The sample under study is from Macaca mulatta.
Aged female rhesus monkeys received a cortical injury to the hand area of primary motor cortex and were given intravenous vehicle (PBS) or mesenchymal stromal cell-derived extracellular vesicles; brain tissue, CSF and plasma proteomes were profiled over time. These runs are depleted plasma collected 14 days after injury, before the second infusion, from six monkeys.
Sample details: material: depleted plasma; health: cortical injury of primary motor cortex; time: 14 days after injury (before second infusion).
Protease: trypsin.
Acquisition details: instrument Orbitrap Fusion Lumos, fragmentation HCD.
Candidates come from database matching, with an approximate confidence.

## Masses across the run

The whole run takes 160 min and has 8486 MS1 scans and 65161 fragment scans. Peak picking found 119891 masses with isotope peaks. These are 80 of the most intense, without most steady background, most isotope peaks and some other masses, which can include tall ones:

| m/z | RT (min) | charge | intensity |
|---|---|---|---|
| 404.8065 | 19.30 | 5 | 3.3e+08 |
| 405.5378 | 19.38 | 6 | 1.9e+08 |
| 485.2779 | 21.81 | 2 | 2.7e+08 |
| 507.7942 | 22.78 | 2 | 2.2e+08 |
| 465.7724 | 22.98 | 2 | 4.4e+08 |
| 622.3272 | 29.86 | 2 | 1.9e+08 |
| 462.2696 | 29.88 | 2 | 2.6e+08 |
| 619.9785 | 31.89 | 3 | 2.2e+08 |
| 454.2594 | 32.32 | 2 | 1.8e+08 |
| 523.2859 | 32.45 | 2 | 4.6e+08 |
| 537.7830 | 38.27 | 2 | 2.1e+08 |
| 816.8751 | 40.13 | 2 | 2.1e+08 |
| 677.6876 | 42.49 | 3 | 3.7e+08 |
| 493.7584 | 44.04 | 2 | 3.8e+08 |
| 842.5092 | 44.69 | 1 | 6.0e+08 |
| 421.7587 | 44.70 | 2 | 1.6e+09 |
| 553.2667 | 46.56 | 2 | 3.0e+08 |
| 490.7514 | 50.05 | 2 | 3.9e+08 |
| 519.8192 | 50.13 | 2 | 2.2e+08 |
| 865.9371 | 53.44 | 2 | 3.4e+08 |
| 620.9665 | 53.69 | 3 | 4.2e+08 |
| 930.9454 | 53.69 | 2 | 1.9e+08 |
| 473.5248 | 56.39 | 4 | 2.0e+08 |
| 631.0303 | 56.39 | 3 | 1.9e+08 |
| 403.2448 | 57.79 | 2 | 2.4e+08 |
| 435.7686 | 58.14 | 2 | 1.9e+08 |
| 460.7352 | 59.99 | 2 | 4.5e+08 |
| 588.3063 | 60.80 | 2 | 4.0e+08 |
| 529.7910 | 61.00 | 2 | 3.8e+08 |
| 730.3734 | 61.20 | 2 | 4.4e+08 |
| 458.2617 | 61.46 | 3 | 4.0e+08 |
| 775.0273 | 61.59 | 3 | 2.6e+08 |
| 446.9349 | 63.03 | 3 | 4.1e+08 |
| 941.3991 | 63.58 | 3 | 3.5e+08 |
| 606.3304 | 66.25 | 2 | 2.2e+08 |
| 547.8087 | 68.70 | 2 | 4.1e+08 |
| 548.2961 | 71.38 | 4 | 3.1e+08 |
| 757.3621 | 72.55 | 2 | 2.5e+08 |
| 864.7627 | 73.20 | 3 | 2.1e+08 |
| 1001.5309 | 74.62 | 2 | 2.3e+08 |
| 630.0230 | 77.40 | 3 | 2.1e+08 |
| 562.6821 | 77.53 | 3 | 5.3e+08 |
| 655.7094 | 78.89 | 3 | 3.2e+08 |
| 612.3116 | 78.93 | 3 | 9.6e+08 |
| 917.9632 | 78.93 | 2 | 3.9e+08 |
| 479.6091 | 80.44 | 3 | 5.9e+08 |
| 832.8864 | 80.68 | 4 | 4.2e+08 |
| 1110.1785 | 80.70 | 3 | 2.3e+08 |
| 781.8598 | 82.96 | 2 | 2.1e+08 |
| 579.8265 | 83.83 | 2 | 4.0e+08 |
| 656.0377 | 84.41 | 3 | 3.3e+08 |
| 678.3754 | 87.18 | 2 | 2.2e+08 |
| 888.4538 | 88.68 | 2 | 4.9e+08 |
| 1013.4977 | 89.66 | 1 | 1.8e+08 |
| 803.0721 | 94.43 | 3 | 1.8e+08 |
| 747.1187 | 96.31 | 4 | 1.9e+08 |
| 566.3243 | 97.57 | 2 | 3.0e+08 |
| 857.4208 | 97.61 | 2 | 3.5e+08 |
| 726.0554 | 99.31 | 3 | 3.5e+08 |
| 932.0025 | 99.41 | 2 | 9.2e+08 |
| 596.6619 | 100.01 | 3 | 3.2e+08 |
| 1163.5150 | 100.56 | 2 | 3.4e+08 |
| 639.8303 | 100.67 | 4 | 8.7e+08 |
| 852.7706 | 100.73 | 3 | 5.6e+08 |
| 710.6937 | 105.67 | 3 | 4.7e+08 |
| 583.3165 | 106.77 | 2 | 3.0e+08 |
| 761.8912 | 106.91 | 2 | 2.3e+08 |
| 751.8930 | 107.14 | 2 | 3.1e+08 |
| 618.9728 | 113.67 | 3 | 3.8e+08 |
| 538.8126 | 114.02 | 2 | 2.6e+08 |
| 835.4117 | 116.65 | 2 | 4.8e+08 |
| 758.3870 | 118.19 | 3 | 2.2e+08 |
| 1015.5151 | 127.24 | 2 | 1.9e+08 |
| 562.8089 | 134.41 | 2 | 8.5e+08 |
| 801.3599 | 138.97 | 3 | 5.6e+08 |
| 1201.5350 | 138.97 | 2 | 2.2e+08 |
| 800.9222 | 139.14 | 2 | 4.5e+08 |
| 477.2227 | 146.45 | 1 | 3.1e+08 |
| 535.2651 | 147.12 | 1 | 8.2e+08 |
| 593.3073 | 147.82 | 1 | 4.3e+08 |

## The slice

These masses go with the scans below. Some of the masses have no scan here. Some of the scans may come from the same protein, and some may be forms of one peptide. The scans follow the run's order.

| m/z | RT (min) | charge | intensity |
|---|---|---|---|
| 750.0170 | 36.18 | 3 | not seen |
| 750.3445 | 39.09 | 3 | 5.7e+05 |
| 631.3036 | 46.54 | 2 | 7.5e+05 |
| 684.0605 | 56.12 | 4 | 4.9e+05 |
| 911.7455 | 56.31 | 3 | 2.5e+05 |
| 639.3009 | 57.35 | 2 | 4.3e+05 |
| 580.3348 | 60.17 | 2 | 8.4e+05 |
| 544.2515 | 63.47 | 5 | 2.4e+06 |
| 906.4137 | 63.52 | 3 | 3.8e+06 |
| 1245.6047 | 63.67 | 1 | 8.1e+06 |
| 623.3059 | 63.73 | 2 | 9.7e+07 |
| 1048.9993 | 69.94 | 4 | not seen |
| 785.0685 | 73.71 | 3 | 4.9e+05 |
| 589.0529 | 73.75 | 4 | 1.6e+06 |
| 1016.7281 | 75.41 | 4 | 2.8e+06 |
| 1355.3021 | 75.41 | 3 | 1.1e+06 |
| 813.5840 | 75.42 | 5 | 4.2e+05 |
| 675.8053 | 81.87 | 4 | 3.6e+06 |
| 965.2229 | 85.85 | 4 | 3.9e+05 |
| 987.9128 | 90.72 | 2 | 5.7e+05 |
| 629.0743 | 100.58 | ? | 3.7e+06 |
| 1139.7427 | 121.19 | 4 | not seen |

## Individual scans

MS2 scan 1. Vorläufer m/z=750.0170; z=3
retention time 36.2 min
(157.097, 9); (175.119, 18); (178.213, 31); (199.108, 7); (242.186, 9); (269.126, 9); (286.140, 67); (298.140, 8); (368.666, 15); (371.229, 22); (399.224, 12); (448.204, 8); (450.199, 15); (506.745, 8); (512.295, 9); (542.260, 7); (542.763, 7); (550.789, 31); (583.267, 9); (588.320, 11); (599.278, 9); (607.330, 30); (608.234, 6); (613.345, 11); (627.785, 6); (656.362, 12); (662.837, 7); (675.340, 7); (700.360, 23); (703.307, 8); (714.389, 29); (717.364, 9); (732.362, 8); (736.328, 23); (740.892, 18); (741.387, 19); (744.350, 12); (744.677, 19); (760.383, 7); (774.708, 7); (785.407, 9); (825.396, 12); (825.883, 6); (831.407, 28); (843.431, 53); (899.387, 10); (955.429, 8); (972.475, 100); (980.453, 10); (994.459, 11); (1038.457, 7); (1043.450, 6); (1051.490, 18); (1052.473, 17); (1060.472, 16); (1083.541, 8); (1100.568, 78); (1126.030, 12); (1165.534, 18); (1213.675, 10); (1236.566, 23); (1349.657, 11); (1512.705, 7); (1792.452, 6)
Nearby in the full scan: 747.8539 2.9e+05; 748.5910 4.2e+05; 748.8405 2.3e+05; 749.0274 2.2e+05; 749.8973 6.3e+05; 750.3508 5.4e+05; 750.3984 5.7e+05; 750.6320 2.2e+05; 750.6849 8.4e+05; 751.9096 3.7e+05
Proposed peptide: KC[+57.0215]YFHYLANGYNENNGRK
Confidence in the match: 99%
Other possibilities: nothing close
From: Complement factor H (CFH, H9H3P6)
Explained peaks: b5++ = 368.666; b6++ = 450.199; b7++ = 506.745; b8++ = 542.260; b8++ M+1 = 542.763; y10++ = 583.267; y5 = 588.320; b9++ = 599.278; b10++ = 627.785; y12++ = 675.340; y6 = 717.364; b5 = 736.328; precursor-NH3+++ = 744.350; y14++ = 825.396; y7 = 831.407; b6 = 899.387; y16++ = 980.453; y8 = 994.459; y9 = 1051.490; y17++ = 1060.472; y10 = 1165.534; y11 = 1236.566; y12 = 1349.657; y13 = 1512.705

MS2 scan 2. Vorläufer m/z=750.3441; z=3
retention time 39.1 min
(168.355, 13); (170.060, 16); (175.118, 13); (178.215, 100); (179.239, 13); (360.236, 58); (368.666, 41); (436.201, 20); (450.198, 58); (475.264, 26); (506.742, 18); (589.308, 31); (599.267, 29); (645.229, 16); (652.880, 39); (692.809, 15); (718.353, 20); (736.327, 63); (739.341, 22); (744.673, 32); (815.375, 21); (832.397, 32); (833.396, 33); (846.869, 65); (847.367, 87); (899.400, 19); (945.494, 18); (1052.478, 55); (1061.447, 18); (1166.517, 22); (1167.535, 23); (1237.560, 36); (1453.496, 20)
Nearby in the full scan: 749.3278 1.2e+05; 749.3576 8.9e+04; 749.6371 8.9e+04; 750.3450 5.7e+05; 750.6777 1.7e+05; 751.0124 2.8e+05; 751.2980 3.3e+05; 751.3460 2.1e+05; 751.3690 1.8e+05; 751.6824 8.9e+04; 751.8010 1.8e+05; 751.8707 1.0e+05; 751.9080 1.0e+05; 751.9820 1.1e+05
Compared with scan 1, this peptide measures about 0.98 Da heavier. The peaks in common include that scan's b5, b5++, b6, b6++ and b7++. Moved by the same mass: scan 1's y5 to 589.308, y6 to 718.353, y7 to 832.397, y9 to 1052.478, y10 to 1166.517.
Proposed peptide: KC[+57.0215]YFHYLANGYNENN[+0.9840]GRK
Confidence in the match: 99%
Other possibilities: nothing close
From: Complement factor H (CFH, H9H3P6)
Explained peaks: y3 = 360.236; b5++ = 368.666; b6++ = 450.198; y4 = 475.264; b7++ = 506.742; y5 = 589.308; b4 = 599.267; y6 = 718.353; b5 = 736.327; precursor-NH3+++ = 744.673; y7-NH3 = 815.375; y7 = 832.397; y7 M+1 = 833.396; b6 = 899.400; y9 = 1052.478; y10 = 1166.517; y11 = 1237.560

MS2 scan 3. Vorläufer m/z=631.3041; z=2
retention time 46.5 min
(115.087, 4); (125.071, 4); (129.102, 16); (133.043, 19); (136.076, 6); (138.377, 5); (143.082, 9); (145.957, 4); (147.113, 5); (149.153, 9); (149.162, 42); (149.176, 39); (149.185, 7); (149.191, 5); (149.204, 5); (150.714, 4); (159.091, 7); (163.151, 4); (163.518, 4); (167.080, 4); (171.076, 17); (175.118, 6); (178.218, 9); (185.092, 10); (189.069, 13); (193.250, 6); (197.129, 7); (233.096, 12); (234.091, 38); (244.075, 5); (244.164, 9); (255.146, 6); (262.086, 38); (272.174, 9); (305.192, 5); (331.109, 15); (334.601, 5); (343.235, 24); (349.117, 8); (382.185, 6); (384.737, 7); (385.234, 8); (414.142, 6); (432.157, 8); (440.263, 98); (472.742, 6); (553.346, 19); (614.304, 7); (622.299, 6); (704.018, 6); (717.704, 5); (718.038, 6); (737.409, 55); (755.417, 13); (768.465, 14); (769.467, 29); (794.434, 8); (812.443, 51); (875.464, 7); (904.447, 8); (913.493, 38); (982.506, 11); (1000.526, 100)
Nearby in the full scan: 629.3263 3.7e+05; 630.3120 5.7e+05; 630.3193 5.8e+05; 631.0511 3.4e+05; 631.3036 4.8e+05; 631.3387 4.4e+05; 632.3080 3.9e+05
Proposed peptide: C[+57.0215]TSTGW[+15.9949]IPAPR
Confidence in the match: 90%
Other possibilities: nothing close
From: Complement factor H (CFH, H9H3P6)
Explained peaks: a1 = 133.043; Imm-W = 159.091; y1 = 175.118; a2 = 234.091; b2-H2O = 244.075; y2-NH3 = 255.146; b2 = 262.086; y2 = 272.174; b3-H2O = 331.109; b3 = 349.117; b4-H2O = 432.157; y4 = 440.263; y5 = 553.346; precursor-H2O++ = 622.299; y6 = 755.417; y7 = 812.443; y8 = 913.493; y9-H2O = 982.506; y9 = 1000.526

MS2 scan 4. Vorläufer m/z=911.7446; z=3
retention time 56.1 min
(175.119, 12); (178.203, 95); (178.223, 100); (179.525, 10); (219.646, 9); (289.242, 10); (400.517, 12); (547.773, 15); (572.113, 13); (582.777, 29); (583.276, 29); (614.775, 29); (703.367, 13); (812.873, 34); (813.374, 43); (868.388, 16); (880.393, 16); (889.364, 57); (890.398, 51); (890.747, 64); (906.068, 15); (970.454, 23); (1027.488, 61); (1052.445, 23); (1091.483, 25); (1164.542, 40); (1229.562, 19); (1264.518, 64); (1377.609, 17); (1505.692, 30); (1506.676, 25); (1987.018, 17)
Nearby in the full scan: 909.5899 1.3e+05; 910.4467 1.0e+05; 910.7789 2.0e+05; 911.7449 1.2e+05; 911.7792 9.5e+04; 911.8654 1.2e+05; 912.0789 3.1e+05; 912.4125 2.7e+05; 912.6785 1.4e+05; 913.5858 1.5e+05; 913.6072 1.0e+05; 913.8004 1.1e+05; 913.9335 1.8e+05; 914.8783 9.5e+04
Proposed peptide: C[+57.0215]SLRPC[+57.0215]DYPDIKHGGLYYESM[+15.9949]R
Confidence in the match: 90%
Other possibilities: nothing close
From: Complement factor H (CFH, H9H3P6)
Explained peaks: y1 = 175.119; y10-CH4SO++ = 582.777; y10-CH4SO++ M+1 = 583.276; y10++ = 614.775; b13-H2O++ = 812.873; b13-NH3++ = 813.374; b7 = 889.364; precursor-NH3+++ = 906.068; y9-CH4SO = 1027.488; b8 = 1052.445; y9 = 1091.483; y10-CH4SO = 1164.542; b10 = 1264.518; b11 = 1377.609; b12 = 1505.692

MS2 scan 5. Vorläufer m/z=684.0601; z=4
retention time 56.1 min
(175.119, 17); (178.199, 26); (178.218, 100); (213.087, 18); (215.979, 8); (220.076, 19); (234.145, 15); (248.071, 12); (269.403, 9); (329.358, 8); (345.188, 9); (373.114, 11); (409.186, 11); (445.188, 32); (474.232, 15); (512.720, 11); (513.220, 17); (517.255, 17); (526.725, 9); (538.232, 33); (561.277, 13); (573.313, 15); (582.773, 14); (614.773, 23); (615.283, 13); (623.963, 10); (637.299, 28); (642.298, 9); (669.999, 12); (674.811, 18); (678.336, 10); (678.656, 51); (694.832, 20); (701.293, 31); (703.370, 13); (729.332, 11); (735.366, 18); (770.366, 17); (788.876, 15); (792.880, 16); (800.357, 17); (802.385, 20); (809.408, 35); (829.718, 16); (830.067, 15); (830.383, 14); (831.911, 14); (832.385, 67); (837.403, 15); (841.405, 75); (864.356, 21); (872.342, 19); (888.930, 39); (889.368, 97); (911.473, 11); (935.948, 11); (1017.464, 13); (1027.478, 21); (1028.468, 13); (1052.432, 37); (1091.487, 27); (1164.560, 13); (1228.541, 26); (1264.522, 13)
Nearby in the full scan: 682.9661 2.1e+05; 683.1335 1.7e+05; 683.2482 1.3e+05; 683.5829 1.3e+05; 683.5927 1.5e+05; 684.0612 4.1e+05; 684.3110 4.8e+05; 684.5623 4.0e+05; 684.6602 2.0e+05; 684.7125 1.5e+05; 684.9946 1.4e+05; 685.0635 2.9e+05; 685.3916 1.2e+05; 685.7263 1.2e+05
Same neutral mass as scan 4, in a different charge state and at about the same time. Recurring here: scan 4's b7, b8, b10, y1, y9 and y10++.
Proposed peptide: C[+57.0215]SLRPC[+57.0215]DYPDIKHGGLYYESM[+15.9949]R
Confidence in the match: 99%
Other possibilities: nothing close
From: Complement factor H (CFH, H9H3P6)
Explained peaks: y1 = 175.119; int(PD) = 213.087; a2 = 220.076; b2 = 248.071; y3-CH4SO = 345.188; y3 = 409.186; b7++ = 445.188; y4-CH4SO = 474.232; b4 = 517.255; b8++ = 526.725; y4 = 538.232; y14+++ = 561.277; y10-CH4SO++ = 582.773; y10++ = 614.773; b16+++ = 623.963; y5-CH4SO = 637.299; y5 = 701.293; y12-CH4SO++ = 703.370; y12++ = 735.366; y13++ = 792.880; y6-CH4SO = 800.357; y14-CH4SO++ = 809.408; y14++ = 841.405; y6 = 864.356; b7-NH3 = 872.342; b7 = 889.368; b8 = 1052.432; y9 = 1091.487; y10 = 1228.541; b10 = 1264.522

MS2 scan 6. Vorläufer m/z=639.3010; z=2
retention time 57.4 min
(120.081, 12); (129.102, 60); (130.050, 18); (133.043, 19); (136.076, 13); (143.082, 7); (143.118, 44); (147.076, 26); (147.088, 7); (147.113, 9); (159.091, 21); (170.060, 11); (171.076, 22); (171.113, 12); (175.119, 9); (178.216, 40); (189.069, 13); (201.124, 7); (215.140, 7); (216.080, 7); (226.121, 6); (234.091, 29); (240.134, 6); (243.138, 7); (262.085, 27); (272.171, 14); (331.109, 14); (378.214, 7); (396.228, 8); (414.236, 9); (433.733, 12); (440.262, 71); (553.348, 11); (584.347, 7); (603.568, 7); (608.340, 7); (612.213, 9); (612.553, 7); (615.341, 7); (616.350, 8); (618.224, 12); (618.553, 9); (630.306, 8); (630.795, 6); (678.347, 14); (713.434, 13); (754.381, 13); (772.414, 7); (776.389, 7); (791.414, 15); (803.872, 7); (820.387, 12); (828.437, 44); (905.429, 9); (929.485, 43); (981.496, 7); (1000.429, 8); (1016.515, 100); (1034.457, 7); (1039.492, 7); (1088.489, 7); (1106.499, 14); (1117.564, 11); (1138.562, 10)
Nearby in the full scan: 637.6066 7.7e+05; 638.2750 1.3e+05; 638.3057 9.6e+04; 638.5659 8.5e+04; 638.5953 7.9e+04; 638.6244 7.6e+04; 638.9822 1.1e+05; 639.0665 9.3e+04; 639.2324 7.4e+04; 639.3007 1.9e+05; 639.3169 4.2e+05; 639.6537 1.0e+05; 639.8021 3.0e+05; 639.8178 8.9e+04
Against scan 3, this peptide measures about 15.99 Da heavier. Shared peaks include scan 3's b2, y1, y2, y4 and y5. Shifted by that mass: that scan's y7 to 828.437, y8 to 929.485, y9 to 1016.515.
Proposed peptide: C[+57.0215]TSTGW[+31.9898]IPAPR
Confidence in the match: 90%
Other possibilities: nothing close
From: Complement factor H (CFH, H9H3P6)
Explained peaks: a1 = 133.043; Imm-W = 159.091; y1 = 175.119; a2 = 234.091; b2 = 262.085; y2 = 272.171; b3-H2O = 331.109; y4 = 440.262; y5 = 553.348; y7 = 828.437; y8 = 929.485; y9 = 1016.515; y10 = 1117.564

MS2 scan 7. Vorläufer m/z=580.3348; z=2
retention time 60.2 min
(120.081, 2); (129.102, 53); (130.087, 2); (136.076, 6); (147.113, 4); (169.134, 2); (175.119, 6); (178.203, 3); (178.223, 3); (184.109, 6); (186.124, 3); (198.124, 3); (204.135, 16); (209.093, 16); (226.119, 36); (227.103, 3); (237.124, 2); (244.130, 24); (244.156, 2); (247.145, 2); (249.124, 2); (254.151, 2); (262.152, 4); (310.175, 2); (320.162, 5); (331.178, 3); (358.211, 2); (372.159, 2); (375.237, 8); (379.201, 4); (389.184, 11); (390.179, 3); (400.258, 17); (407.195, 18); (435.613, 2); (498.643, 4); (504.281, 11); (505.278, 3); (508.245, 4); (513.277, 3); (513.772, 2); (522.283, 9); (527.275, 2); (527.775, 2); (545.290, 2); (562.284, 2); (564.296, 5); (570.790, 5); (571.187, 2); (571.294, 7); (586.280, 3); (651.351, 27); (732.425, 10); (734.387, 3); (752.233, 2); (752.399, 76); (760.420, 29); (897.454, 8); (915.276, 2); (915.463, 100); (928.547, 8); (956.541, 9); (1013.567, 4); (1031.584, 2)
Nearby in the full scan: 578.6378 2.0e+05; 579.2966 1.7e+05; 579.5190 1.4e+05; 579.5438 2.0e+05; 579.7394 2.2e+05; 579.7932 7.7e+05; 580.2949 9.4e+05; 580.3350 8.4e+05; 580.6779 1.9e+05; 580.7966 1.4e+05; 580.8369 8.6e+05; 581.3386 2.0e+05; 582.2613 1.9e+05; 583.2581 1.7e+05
Proposed peptide: RPYFPVPVGK
Confidence in the match: 99%
Other possibilities: nothing close
From: Complement factor H (CFH, H9H3P6)
Explained peaks: Imm-F = 120.081; y1-H2O = 129.102; y1-NH3 = 130.087; Imm-Y = 136.076; y1 = 147.113; y2-H2O = 186.124; y2 = 204.135; b5++ = 331.178; y4 = 400.258; b4 = 564.296; a6 = 732.425; b6 = 760.420; a8 = 928.547; b8 = 956.541; b9 = 1013.567

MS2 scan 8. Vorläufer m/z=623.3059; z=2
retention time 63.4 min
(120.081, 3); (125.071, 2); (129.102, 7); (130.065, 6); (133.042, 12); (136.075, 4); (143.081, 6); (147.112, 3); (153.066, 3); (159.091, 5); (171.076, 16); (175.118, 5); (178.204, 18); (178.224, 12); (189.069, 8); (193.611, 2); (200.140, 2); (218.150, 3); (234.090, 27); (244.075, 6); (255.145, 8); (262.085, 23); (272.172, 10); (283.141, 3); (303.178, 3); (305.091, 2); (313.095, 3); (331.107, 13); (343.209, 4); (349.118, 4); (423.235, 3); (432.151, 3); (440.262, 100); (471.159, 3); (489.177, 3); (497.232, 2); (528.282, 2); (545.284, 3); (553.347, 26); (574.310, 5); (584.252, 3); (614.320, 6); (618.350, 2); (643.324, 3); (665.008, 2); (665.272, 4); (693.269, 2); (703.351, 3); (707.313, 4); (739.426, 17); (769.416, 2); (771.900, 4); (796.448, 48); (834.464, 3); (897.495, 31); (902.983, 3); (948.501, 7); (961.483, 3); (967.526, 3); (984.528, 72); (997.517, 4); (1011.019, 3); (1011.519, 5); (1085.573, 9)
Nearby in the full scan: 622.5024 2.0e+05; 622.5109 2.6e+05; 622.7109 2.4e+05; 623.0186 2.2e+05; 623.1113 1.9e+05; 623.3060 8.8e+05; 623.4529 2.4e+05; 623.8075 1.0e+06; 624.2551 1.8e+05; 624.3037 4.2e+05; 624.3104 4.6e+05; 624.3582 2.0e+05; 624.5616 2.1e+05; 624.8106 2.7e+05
Compared with scan 3, the neutral mass is about 16.00 Da lighter. Shared peaks include scan 3's b2, b3, y1, y2, y4 and y5. Moved by the same mass: that scan's y6 to 739.426, y7 to 796.448, y8 to 897.495, y9 to 984.528.
Proposed peptide: C[+57.0215]TSTGWIPAPR
Confidence in the match: 99%
Other possibilities: nothing close
From: Complement factor H (CFH, H9H3P6)
Explained peaks: a1 = 133.042; Imm-W = 159.091; y1 = 175.118; a2 = 234.090; b2-H2O = 244.075; y2-NH3 = 255.145; b2 = 262.085; y2 = 272.172; b3-H2O = 331.107; y3 = 343.209; b3 = 349.118; y4-NH3 = 423.235; b4-H2O = 432.151; y4 = 440.262; b5-H2O = 489.177; y5 = 553.347; a6 = 665.272; b6 = 693.269; y6 = 739.426; y7 = 796.448; y8 = 897.495; y9 = 984.528; y10 = 1085.573

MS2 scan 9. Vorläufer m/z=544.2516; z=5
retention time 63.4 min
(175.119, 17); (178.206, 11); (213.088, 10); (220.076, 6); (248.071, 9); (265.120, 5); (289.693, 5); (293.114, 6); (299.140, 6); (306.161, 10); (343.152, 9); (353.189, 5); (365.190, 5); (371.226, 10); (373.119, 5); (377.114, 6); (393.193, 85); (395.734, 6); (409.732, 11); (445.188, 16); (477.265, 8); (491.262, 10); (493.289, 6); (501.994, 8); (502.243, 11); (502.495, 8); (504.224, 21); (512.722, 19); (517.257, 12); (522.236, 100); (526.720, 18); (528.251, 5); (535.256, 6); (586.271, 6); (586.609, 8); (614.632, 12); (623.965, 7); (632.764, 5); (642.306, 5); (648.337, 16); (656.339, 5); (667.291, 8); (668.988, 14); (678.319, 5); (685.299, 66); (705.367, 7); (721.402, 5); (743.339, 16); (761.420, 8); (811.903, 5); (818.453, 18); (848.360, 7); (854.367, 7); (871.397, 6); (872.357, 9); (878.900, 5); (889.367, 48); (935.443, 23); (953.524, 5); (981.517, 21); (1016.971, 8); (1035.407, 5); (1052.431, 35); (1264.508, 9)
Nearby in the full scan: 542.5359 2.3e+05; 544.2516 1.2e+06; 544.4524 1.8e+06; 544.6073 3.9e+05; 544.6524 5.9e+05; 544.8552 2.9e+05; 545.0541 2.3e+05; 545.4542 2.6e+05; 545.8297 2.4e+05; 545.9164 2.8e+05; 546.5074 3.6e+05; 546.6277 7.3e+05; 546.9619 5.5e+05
Against scan 5, this peptide measures about 15.99 Da lighter. The peaks in common include scan 5's b4, b7, b7++, b8, b8++, b10, b16+++ and y1. Moved by the same mass: scan 5's y3 to 393.193, y4 to 522.236, y5 to 685.299, y6 to 848.360.
Proposed peptide: C[+57.0215]SLRPC[+57.0215]DYPDIKHGGLYYESMR
Confidence in the match: 99%
Other possibilities: nothing close
From: Complement factor H (CFH, H9H3P6)
Explained peaks: y1 = 175.119; int(PD) = 213.088; a2 = 220.076; b2 = 248.071; int(YE-CO) = 265.120; int(YE) = 293.114; y2 = 306.161; y5++ = 343.152; int(PC[+57.0215]D) = 373.119; y3 = 393.193; b7++ = 445.188; y4-H2O = 504.224; b4 = 517.257; y4 = 522.236; b8++ = 526.720; b15+++ = 586.271; b15+++ M+1 = 586.609; b16+++ = 623.965; b10++ = 632.764; y5-H2O = 667.291; b17+++ = 678.319; y5 = 685.299; y6 = 848.360; b15++ = 878.900; b7 = 889.367; b16++ = 935.443; b17++ = 1016.971; b8-NH3 = 1035.407; b8 = 1052.431; b10 = 1264.508

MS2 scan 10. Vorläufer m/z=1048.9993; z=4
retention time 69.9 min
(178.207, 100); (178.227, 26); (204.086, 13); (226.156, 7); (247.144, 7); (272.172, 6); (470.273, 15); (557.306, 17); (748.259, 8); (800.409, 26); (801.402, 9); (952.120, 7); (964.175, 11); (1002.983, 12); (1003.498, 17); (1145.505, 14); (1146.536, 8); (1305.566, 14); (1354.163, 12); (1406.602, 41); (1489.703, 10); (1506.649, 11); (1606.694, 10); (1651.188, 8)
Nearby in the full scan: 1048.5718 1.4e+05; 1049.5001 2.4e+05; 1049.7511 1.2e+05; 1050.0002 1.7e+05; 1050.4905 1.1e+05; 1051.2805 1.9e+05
Proposed peptide: KFVQGNTVEVSC[+57.0215]HPGYSLPKEQTTVTC[+57.0215]TEN[+0.9840]GWSPTPR
Confidence in the match: 85%
Other possibilities: nothing close
From: Complement factor H (CFH, H9H3P6)
Explained peaks: y2 = 272.172; y4 = 470.273; y5 = 557.306; y7 = 800.409; y11 = 1305.566; y12 = 1406.602; y14 = 1606.694

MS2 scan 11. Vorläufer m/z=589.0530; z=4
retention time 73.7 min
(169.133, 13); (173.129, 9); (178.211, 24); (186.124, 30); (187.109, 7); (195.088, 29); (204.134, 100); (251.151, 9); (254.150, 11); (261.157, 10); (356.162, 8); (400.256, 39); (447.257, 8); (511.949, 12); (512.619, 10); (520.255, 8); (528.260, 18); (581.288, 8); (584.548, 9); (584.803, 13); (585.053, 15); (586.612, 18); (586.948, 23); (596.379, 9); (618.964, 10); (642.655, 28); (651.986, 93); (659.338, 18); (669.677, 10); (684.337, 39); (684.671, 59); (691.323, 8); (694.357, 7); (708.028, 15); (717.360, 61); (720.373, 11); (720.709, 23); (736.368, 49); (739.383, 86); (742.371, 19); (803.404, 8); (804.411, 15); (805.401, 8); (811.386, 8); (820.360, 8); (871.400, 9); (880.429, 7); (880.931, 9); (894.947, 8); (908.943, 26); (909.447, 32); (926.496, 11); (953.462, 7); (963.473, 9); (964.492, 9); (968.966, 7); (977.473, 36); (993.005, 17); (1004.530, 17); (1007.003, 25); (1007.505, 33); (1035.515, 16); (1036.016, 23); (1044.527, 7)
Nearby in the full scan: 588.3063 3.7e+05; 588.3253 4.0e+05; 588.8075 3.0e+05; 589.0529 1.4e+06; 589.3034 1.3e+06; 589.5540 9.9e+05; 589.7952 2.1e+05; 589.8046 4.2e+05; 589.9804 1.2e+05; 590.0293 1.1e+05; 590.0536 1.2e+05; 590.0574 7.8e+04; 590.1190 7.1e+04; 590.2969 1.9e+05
Proposed peptide: HGGLYYESMRRPYFPVPVGK
Confidence in the match: 99%
Other possibilities: nothing close
From: Complement factor H (CFH, H9H3P6)
Explained peaks: y2-H2O = 186.124; y2-NH3 = 187.109; b2 = 195.088; y2 = 204.134; int(PVG) = 254.150; y4 = 400.256; y13+++ = 511.949; b5 = 528.260; precursor-H2O++++ = 584.548; precursor-NH3++++ = 584.803; precursor-NH3++++ M+1 = 585.053; b14+++ = 586.612; b14+++ M+1 = 586.948; y6 = 596.379; b15+++ = 618.964; b16+++ = 651.986; b17+++ = 684.337; b17+++ M+1 = 684.671; b6 = 691.323; b18+++ = 717.360; y18+++ = 720.373; y18+++ M+1 = 720.709; b19+++ = 736.368; y19+++ = 739.383; b7 = 820.360; b16-NH3++ = 968.966; b16++ = 977.473

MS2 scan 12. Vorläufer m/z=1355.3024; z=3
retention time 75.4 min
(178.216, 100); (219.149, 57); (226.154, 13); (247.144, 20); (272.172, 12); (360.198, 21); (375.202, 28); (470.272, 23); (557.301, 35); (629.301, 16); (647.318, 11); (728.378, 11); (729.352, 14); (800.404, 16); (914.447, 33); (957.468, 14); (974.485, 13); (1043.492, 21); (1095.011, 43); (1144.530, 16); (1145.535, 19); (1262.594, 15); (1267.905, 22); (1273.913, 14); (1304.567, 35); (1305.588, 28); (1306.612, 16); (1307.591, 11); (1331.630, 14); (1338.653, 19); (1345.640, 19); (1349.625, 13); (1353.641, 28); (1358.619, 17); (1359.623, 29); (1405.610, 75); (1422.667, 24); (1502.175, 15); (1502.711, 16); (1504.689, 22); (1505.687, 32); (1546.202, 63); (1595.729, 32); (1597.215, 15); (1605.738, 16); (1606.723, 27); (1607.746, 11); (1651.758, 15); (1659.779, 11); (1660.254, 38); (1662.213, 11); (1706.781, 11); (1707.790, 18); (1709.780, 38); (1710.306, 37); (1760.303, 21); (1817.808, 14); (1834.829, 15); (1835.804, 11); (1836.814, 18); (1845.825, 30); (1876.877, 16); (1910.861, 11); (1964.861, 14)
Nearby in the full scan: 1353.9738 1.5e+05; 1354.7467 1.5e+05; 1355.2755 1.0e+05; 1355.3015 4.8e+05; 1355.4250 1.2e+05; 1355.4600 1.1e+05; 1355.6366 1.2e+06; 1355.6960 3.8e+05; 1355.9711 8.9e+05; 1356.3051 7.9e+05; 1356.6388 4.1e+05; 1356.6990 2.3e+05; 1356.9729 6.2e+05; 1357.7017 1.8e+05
Against scan 10, this peptide measures about 129.08 Da lighter. Shared peaks include scan 10's y2, y4, y5 and y7.
Proposed peptide: FVQGNTVEVSC[+57.0215]HPGYSLPKEQTTVTC[+57.0215]TENGWSPTPR
Confidence in the match: 99%
Other possibilities: nothing close
From: Complement factor H (CFH, H9H3P6)
Explained peaks: a2 = 219.149; int(PK) = 226.154; b2 = 247.144; y2 = 272.172; b3 = 375.202; y4 = 470.272; y5 = 557.301; b6-H2O = 629.301; b6 = 647.318; b7-H2O = 728.378; b7-NH3 = 729.352; y7 = 800.404; y8 = 914.447; b9-NH3 = 957.468; b9 = 974.485; y9 = 1043.492; y19++ = 1095.011; y10 = 1144.530; y10 M+1 = 1145.535; y11 = 1304.567; precursor-NH3+++ = 1349.625; y24++ = 1353.641; b12 = 1358.619; y12 = 1405.610; y26++ = 1502.175; b27-NH3++ = 1502.711; y13 = 1504.689; y13 M+1 = 1505.687; y14 = 1605.738; y29++ = 1659.779; y15 = 1706.781; y15 M+1 = 1707.790; y16-NH3 = 1817.808; y16 = 1834.829; y33-NH3++ = 1836.814

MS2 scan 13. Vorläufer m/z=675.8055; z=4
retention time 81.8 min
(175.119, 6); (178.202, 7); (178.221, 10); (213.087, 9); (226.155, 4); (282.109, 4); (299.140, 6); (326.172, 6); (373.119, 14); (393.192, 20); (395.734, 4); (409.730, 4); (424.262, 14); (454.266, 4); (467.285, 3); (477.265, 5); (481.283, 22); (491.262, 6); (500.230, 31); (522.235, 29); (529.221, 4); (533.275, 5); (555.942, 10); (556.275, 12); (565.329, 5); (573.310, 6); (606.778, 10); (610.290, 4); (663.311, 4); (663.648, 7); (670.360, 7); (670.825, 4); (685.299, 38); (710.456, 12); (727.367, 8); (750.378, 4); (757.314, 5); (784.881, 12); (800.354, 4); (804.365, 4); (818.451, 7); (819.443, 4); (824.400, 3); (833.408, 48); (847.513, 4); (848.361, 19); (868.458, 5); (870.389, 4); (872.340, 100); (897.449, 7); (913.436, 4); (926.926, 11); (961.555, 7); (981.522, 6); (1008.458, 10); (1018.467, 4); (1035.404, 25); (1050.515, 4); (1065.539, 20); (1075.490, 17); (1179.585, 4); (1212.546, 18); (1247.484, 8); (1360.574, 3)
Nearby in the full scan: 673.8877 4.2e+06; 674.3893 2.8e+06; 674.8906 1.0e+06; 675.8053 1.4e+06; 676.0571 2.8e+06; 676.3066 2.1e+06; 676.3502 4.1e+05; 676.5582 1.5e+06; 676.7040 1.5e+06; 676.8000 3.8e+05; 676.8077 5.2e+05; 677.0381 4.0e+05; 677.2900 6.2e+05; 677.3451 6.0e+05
Relative to scan 9, this peptide measures about 17.03 Da lighter. Recurring here: that scan's y1, y3, y4, y5 and y6. Moved by the same mass, divided by the ion's charge: scan 9's b4 to 500.230, b7 to 872.340, b8 to 1035.404, b10 to 1247.484, b15++ to 870.389.
Proposed peptide: C[+39.9949]SLRPC[+57.0215]DYPDIKHGGLYYESMR
Confidence in the match: 70%
Other possibilities: nothing close
From: Complement factor H (CFH, H9H3P6), if the peptide is right
Explained peaks: y1 = 175.119; int(PD) = 213.087; int(PDI) = 326.172; int(PC[+57.0215]D) = 373.119; y3 = 393.192; int(PDIK) = 454.266; b4 = 500.230; y4 = 522.235; int(RPC[+57.0215]D) = 529.221; y14+++ = 555.942; y14+++ M+1 = 556.275; y10++ = 606.778; y15+++ = 610.290; y11++ = 670.825; y5 = 685.299; y12++ = 727.367; b6 = 757.314; y13++ = 784.881; b13-H2O++ = 804.365; y14-H2O++ = 824.400; y14++ = 833.408; y6 = 848.361; b15++ = 870.389; b7 = 872.340; b16++ = 926.926; b17++ = 1008.458; y8 = 1018.467; b8 = 1035.404; y9 = 1075.490; y10 = 1212.546; b10 = 1247.484; b11 = 1360.574

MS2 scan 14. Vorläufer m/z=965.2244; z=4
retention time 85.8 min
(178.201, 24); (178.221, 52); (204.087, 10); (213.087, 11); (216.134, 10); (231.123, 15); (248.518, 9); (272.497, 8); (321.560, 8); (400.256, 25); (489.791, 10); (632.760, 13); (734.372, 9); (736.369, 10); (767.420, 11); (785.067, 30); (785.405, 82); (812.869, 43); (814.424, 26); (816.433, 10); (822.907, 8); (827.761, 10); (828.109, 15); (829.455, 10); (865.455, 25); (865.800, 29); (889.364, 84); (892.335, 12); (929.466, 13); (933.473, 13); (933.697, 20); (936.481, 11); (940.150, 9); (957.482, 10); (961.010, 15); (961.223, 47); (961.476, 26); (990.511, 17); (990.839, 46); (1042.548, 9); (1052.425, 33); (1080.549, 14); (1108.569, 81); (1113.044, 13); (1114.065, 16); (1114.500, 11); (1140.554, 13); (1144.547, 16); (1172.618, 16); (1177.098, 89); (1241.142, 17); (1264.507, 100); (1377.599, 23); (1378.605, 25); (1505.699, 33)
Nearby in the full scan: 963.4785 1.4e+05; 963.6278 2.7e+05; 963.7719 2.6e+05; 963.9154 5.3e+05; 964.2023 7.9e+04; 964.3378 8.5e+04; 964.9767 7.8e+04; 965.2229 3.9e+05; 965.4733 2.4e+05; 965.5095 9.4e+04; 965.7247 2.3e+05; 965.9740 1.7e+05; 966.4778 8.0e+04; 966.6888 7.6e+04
Against scan 9, this peptide measures about 1140.65 Da heavier. Recurring here: that scan's b7, b8, b10 and b10++.
Proposed peptide: C[+57.0215]SLRPC[+57.0215]DYPDIKHGGLYYESMRRPYFPVPVGK
Confidence in the match: 90%
Other possibilities: nothing close
From: Complement factor H (CFH, H9H3P6)
Explained peaks: int(PD) = 213.087; y4 = 400.256; b10++ = 632.760; y13++ = 767.420; y20+++ = 785.067; y20+++ M+1 = 785.405; b13-H2O++ = 812.869; y21+++ = 827.761; y22+++ = 865.455; b7 = 889.364; y25+++ = 990.511; y25+++ M+1 = 990.839; y17-H2O++ = 1042.548; b8 = 1052.425; y19++ = 1108.569; y20++ = 1177.098; y21++ = 1241.142; b10 = 1264.507; b11 = 1377.599; b11 M+1 = 1378.605; b12 = 1505.699

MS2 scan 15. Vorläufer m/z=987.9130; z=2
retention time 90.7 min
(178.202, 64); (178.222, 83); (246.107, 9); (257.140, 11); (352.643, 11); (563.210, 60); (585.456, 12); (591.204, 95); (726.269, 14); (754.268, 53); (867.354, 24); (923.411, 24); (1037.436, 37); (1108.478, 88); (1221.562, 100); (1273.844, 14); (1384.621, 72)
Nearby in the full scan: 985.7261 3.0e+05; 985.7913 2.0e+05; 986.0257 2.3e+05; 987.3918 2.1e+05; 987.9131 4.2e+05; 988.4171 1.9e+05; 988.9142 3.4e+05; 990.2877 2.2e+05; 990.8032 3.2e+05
Proposed peptide: C[+39.9949]YFHYLANGYNENNGR
Confidence in the match: 35%
Other possibilities: nothing close
From: Complement factor H (CFH, H9H3P6), if the peptide is right
Explained peaks: a4 = 563.210; b4 = 591.204; a5 = 726.269; b5 = 754.268; b6 = 867.354; y8 = 923.411; y9 = 1037.436; y10 = 1108.478; y11 = 1221.562; y12 = 1384.621

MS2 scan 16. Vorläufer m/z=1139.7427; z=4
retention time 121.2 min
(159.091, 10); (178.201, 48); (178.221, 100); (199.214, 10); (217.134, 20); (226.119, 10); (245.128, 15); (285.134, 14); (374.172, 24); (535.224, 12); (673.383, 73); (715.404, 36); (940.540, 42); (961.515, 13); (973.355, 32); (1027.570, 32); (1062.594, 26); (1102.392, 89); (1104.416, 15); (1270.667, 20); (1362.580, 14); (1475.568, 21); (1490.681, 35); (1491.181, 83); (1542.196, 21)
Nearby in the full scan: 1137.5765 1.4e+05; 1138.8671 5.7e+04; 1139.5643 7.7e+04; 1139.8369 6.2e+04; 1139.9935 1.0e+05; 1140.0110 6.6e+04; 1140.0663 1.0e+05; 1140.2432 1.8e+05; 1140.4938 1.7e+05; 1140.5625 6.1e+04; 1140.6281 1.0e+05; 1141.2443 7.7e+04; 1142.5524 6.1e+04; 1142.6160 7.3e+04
Proposed peptide: HFSYYC[+57.0215]DEPFETPSGSYWDYIHC[+57.0215]TQDGWSPAVPC[+57.0215]LRK
Confidence in the match: 90%
Other possibilities: nothing close
From: Complement factor H (CFH, H9H3P6)
Explained peaks: Imm-W = 159.091; int(PF-CO) = 217.134; int(PF) = 245.128; b2 = 285.134; int(EPF) = 374.172; b4 = 535.224; y5 = 673.383; y8 = 940.540; b7 = 973.355; y9 = 1027.570; b8 = 1102.392; y11 = 1270.667; b11 = 1475.568; y25++ = 1490.681; y25++ M+1 = 1491.181

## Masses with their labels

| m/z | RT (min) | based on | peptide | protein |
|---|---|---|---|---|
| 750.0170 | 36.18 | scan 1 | KC[+57.0215]YFHYLANGYNENNGRK | CFH |
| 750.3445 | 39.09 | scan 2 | KC[+57.0215]YFHYLANGYNENN[+0.9840]GRK | CFH |
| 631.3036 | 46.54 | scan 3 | C[+57.0215]TSTGW[+15.9949]IPAPR | CFH |
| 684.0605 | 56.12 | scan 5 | C[+57.0215]SLRPC[+57.0215]DYPDIKHGGLYYESM[+15.9949]R | CFH |
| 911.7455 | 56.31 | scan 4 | C[+57.0215]SLRPC[+57.0215]DYPDIKHGGLYYESM[+15.9949]R | CFH |
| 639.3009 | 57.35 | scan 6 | C[+57.0215]TSTGW[+31.9898]IPAPR | CFH |
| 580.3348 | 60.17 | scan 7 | RPYFPVPVGK | CFH |
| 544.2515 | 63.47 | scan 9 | C[+57.0215]SLRPC[+57.0215]DYPDIKHGGLYYESMR | CFH |
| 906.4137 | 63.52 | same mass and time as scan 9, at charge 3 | C[+57.0215]SLRPC[+57.0215]DYPDIKHGGLYYESMR | CFH |
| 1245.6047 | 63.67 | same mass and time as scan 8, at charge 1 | C[+57.0215]TSTGWIPAPR | CFH |
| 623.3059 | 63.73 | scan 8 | C[+57.0215]TSTGWIPAPR | CFH |
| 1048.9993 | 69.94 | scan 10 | KFVQGNTVEVSC[+57.0215]HPGYSLPKEQTTVTC[+57.0215]TEN[+0.9840]GWSPTPR | CFH |
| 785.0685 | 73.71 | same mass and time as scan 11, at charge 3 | HGGLYYESMRRPYFPVPVGK | CFH |
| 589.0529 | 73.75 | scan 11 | HGGLYYESMRRPYFPVPVGK | CFH |
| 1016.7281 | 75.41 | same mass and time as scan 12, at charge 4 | FVQGNTVEVSC[+57.0215]HPGYSLPKEQTTVTC[+57.0215]TENGWSPTPR | CFH |
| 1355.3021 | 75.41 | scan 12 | FVQGNTVEVSC[+57.0215]HPGYSLPKEQTTVTC[+57.0215]TENGWSPTPR | CFH |
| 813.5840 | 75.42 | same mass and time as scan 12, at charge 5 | FVQGNTVEVSC[+57.0215]HPGYSLPKEQTTVTC[+57.0215]TENGWSPTPR | CFH |
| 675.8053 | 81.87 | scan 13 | C[+39.9949]SLRPC[+57.0215]DYPDIKHGGLYYESMR (uncertain) | CFH, if the peptide is right |
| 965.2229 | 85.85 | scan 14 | C[+57.0215]SLRPC[+57.0215]DYPDIKHGGLYYESMRRPYFPVPVGK | CFH |
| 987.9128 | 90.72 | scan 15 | C[+39.9949]YFHYLANGYNENNGR (only a guess) | CFH, if the peptide is right |
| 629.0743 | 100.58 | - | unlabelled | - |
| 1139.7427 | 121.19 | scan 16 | HFSYYC[+57.0215]DEPFETPSGSYWDYIHC[+57.0215]TQDGWSPAVPC[+57.0215]LRK | CFH |

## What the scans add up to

- Scans 1, 2, 3, 4, 5, 6, 7, 8, 9, 10, 11, 12, 14 and 16: 9 peptides of Complement factor H (CFH, H9H3P6). These scans cover residues 309-441 of its 1235 residues. Scans 13 and 15 may belong here too.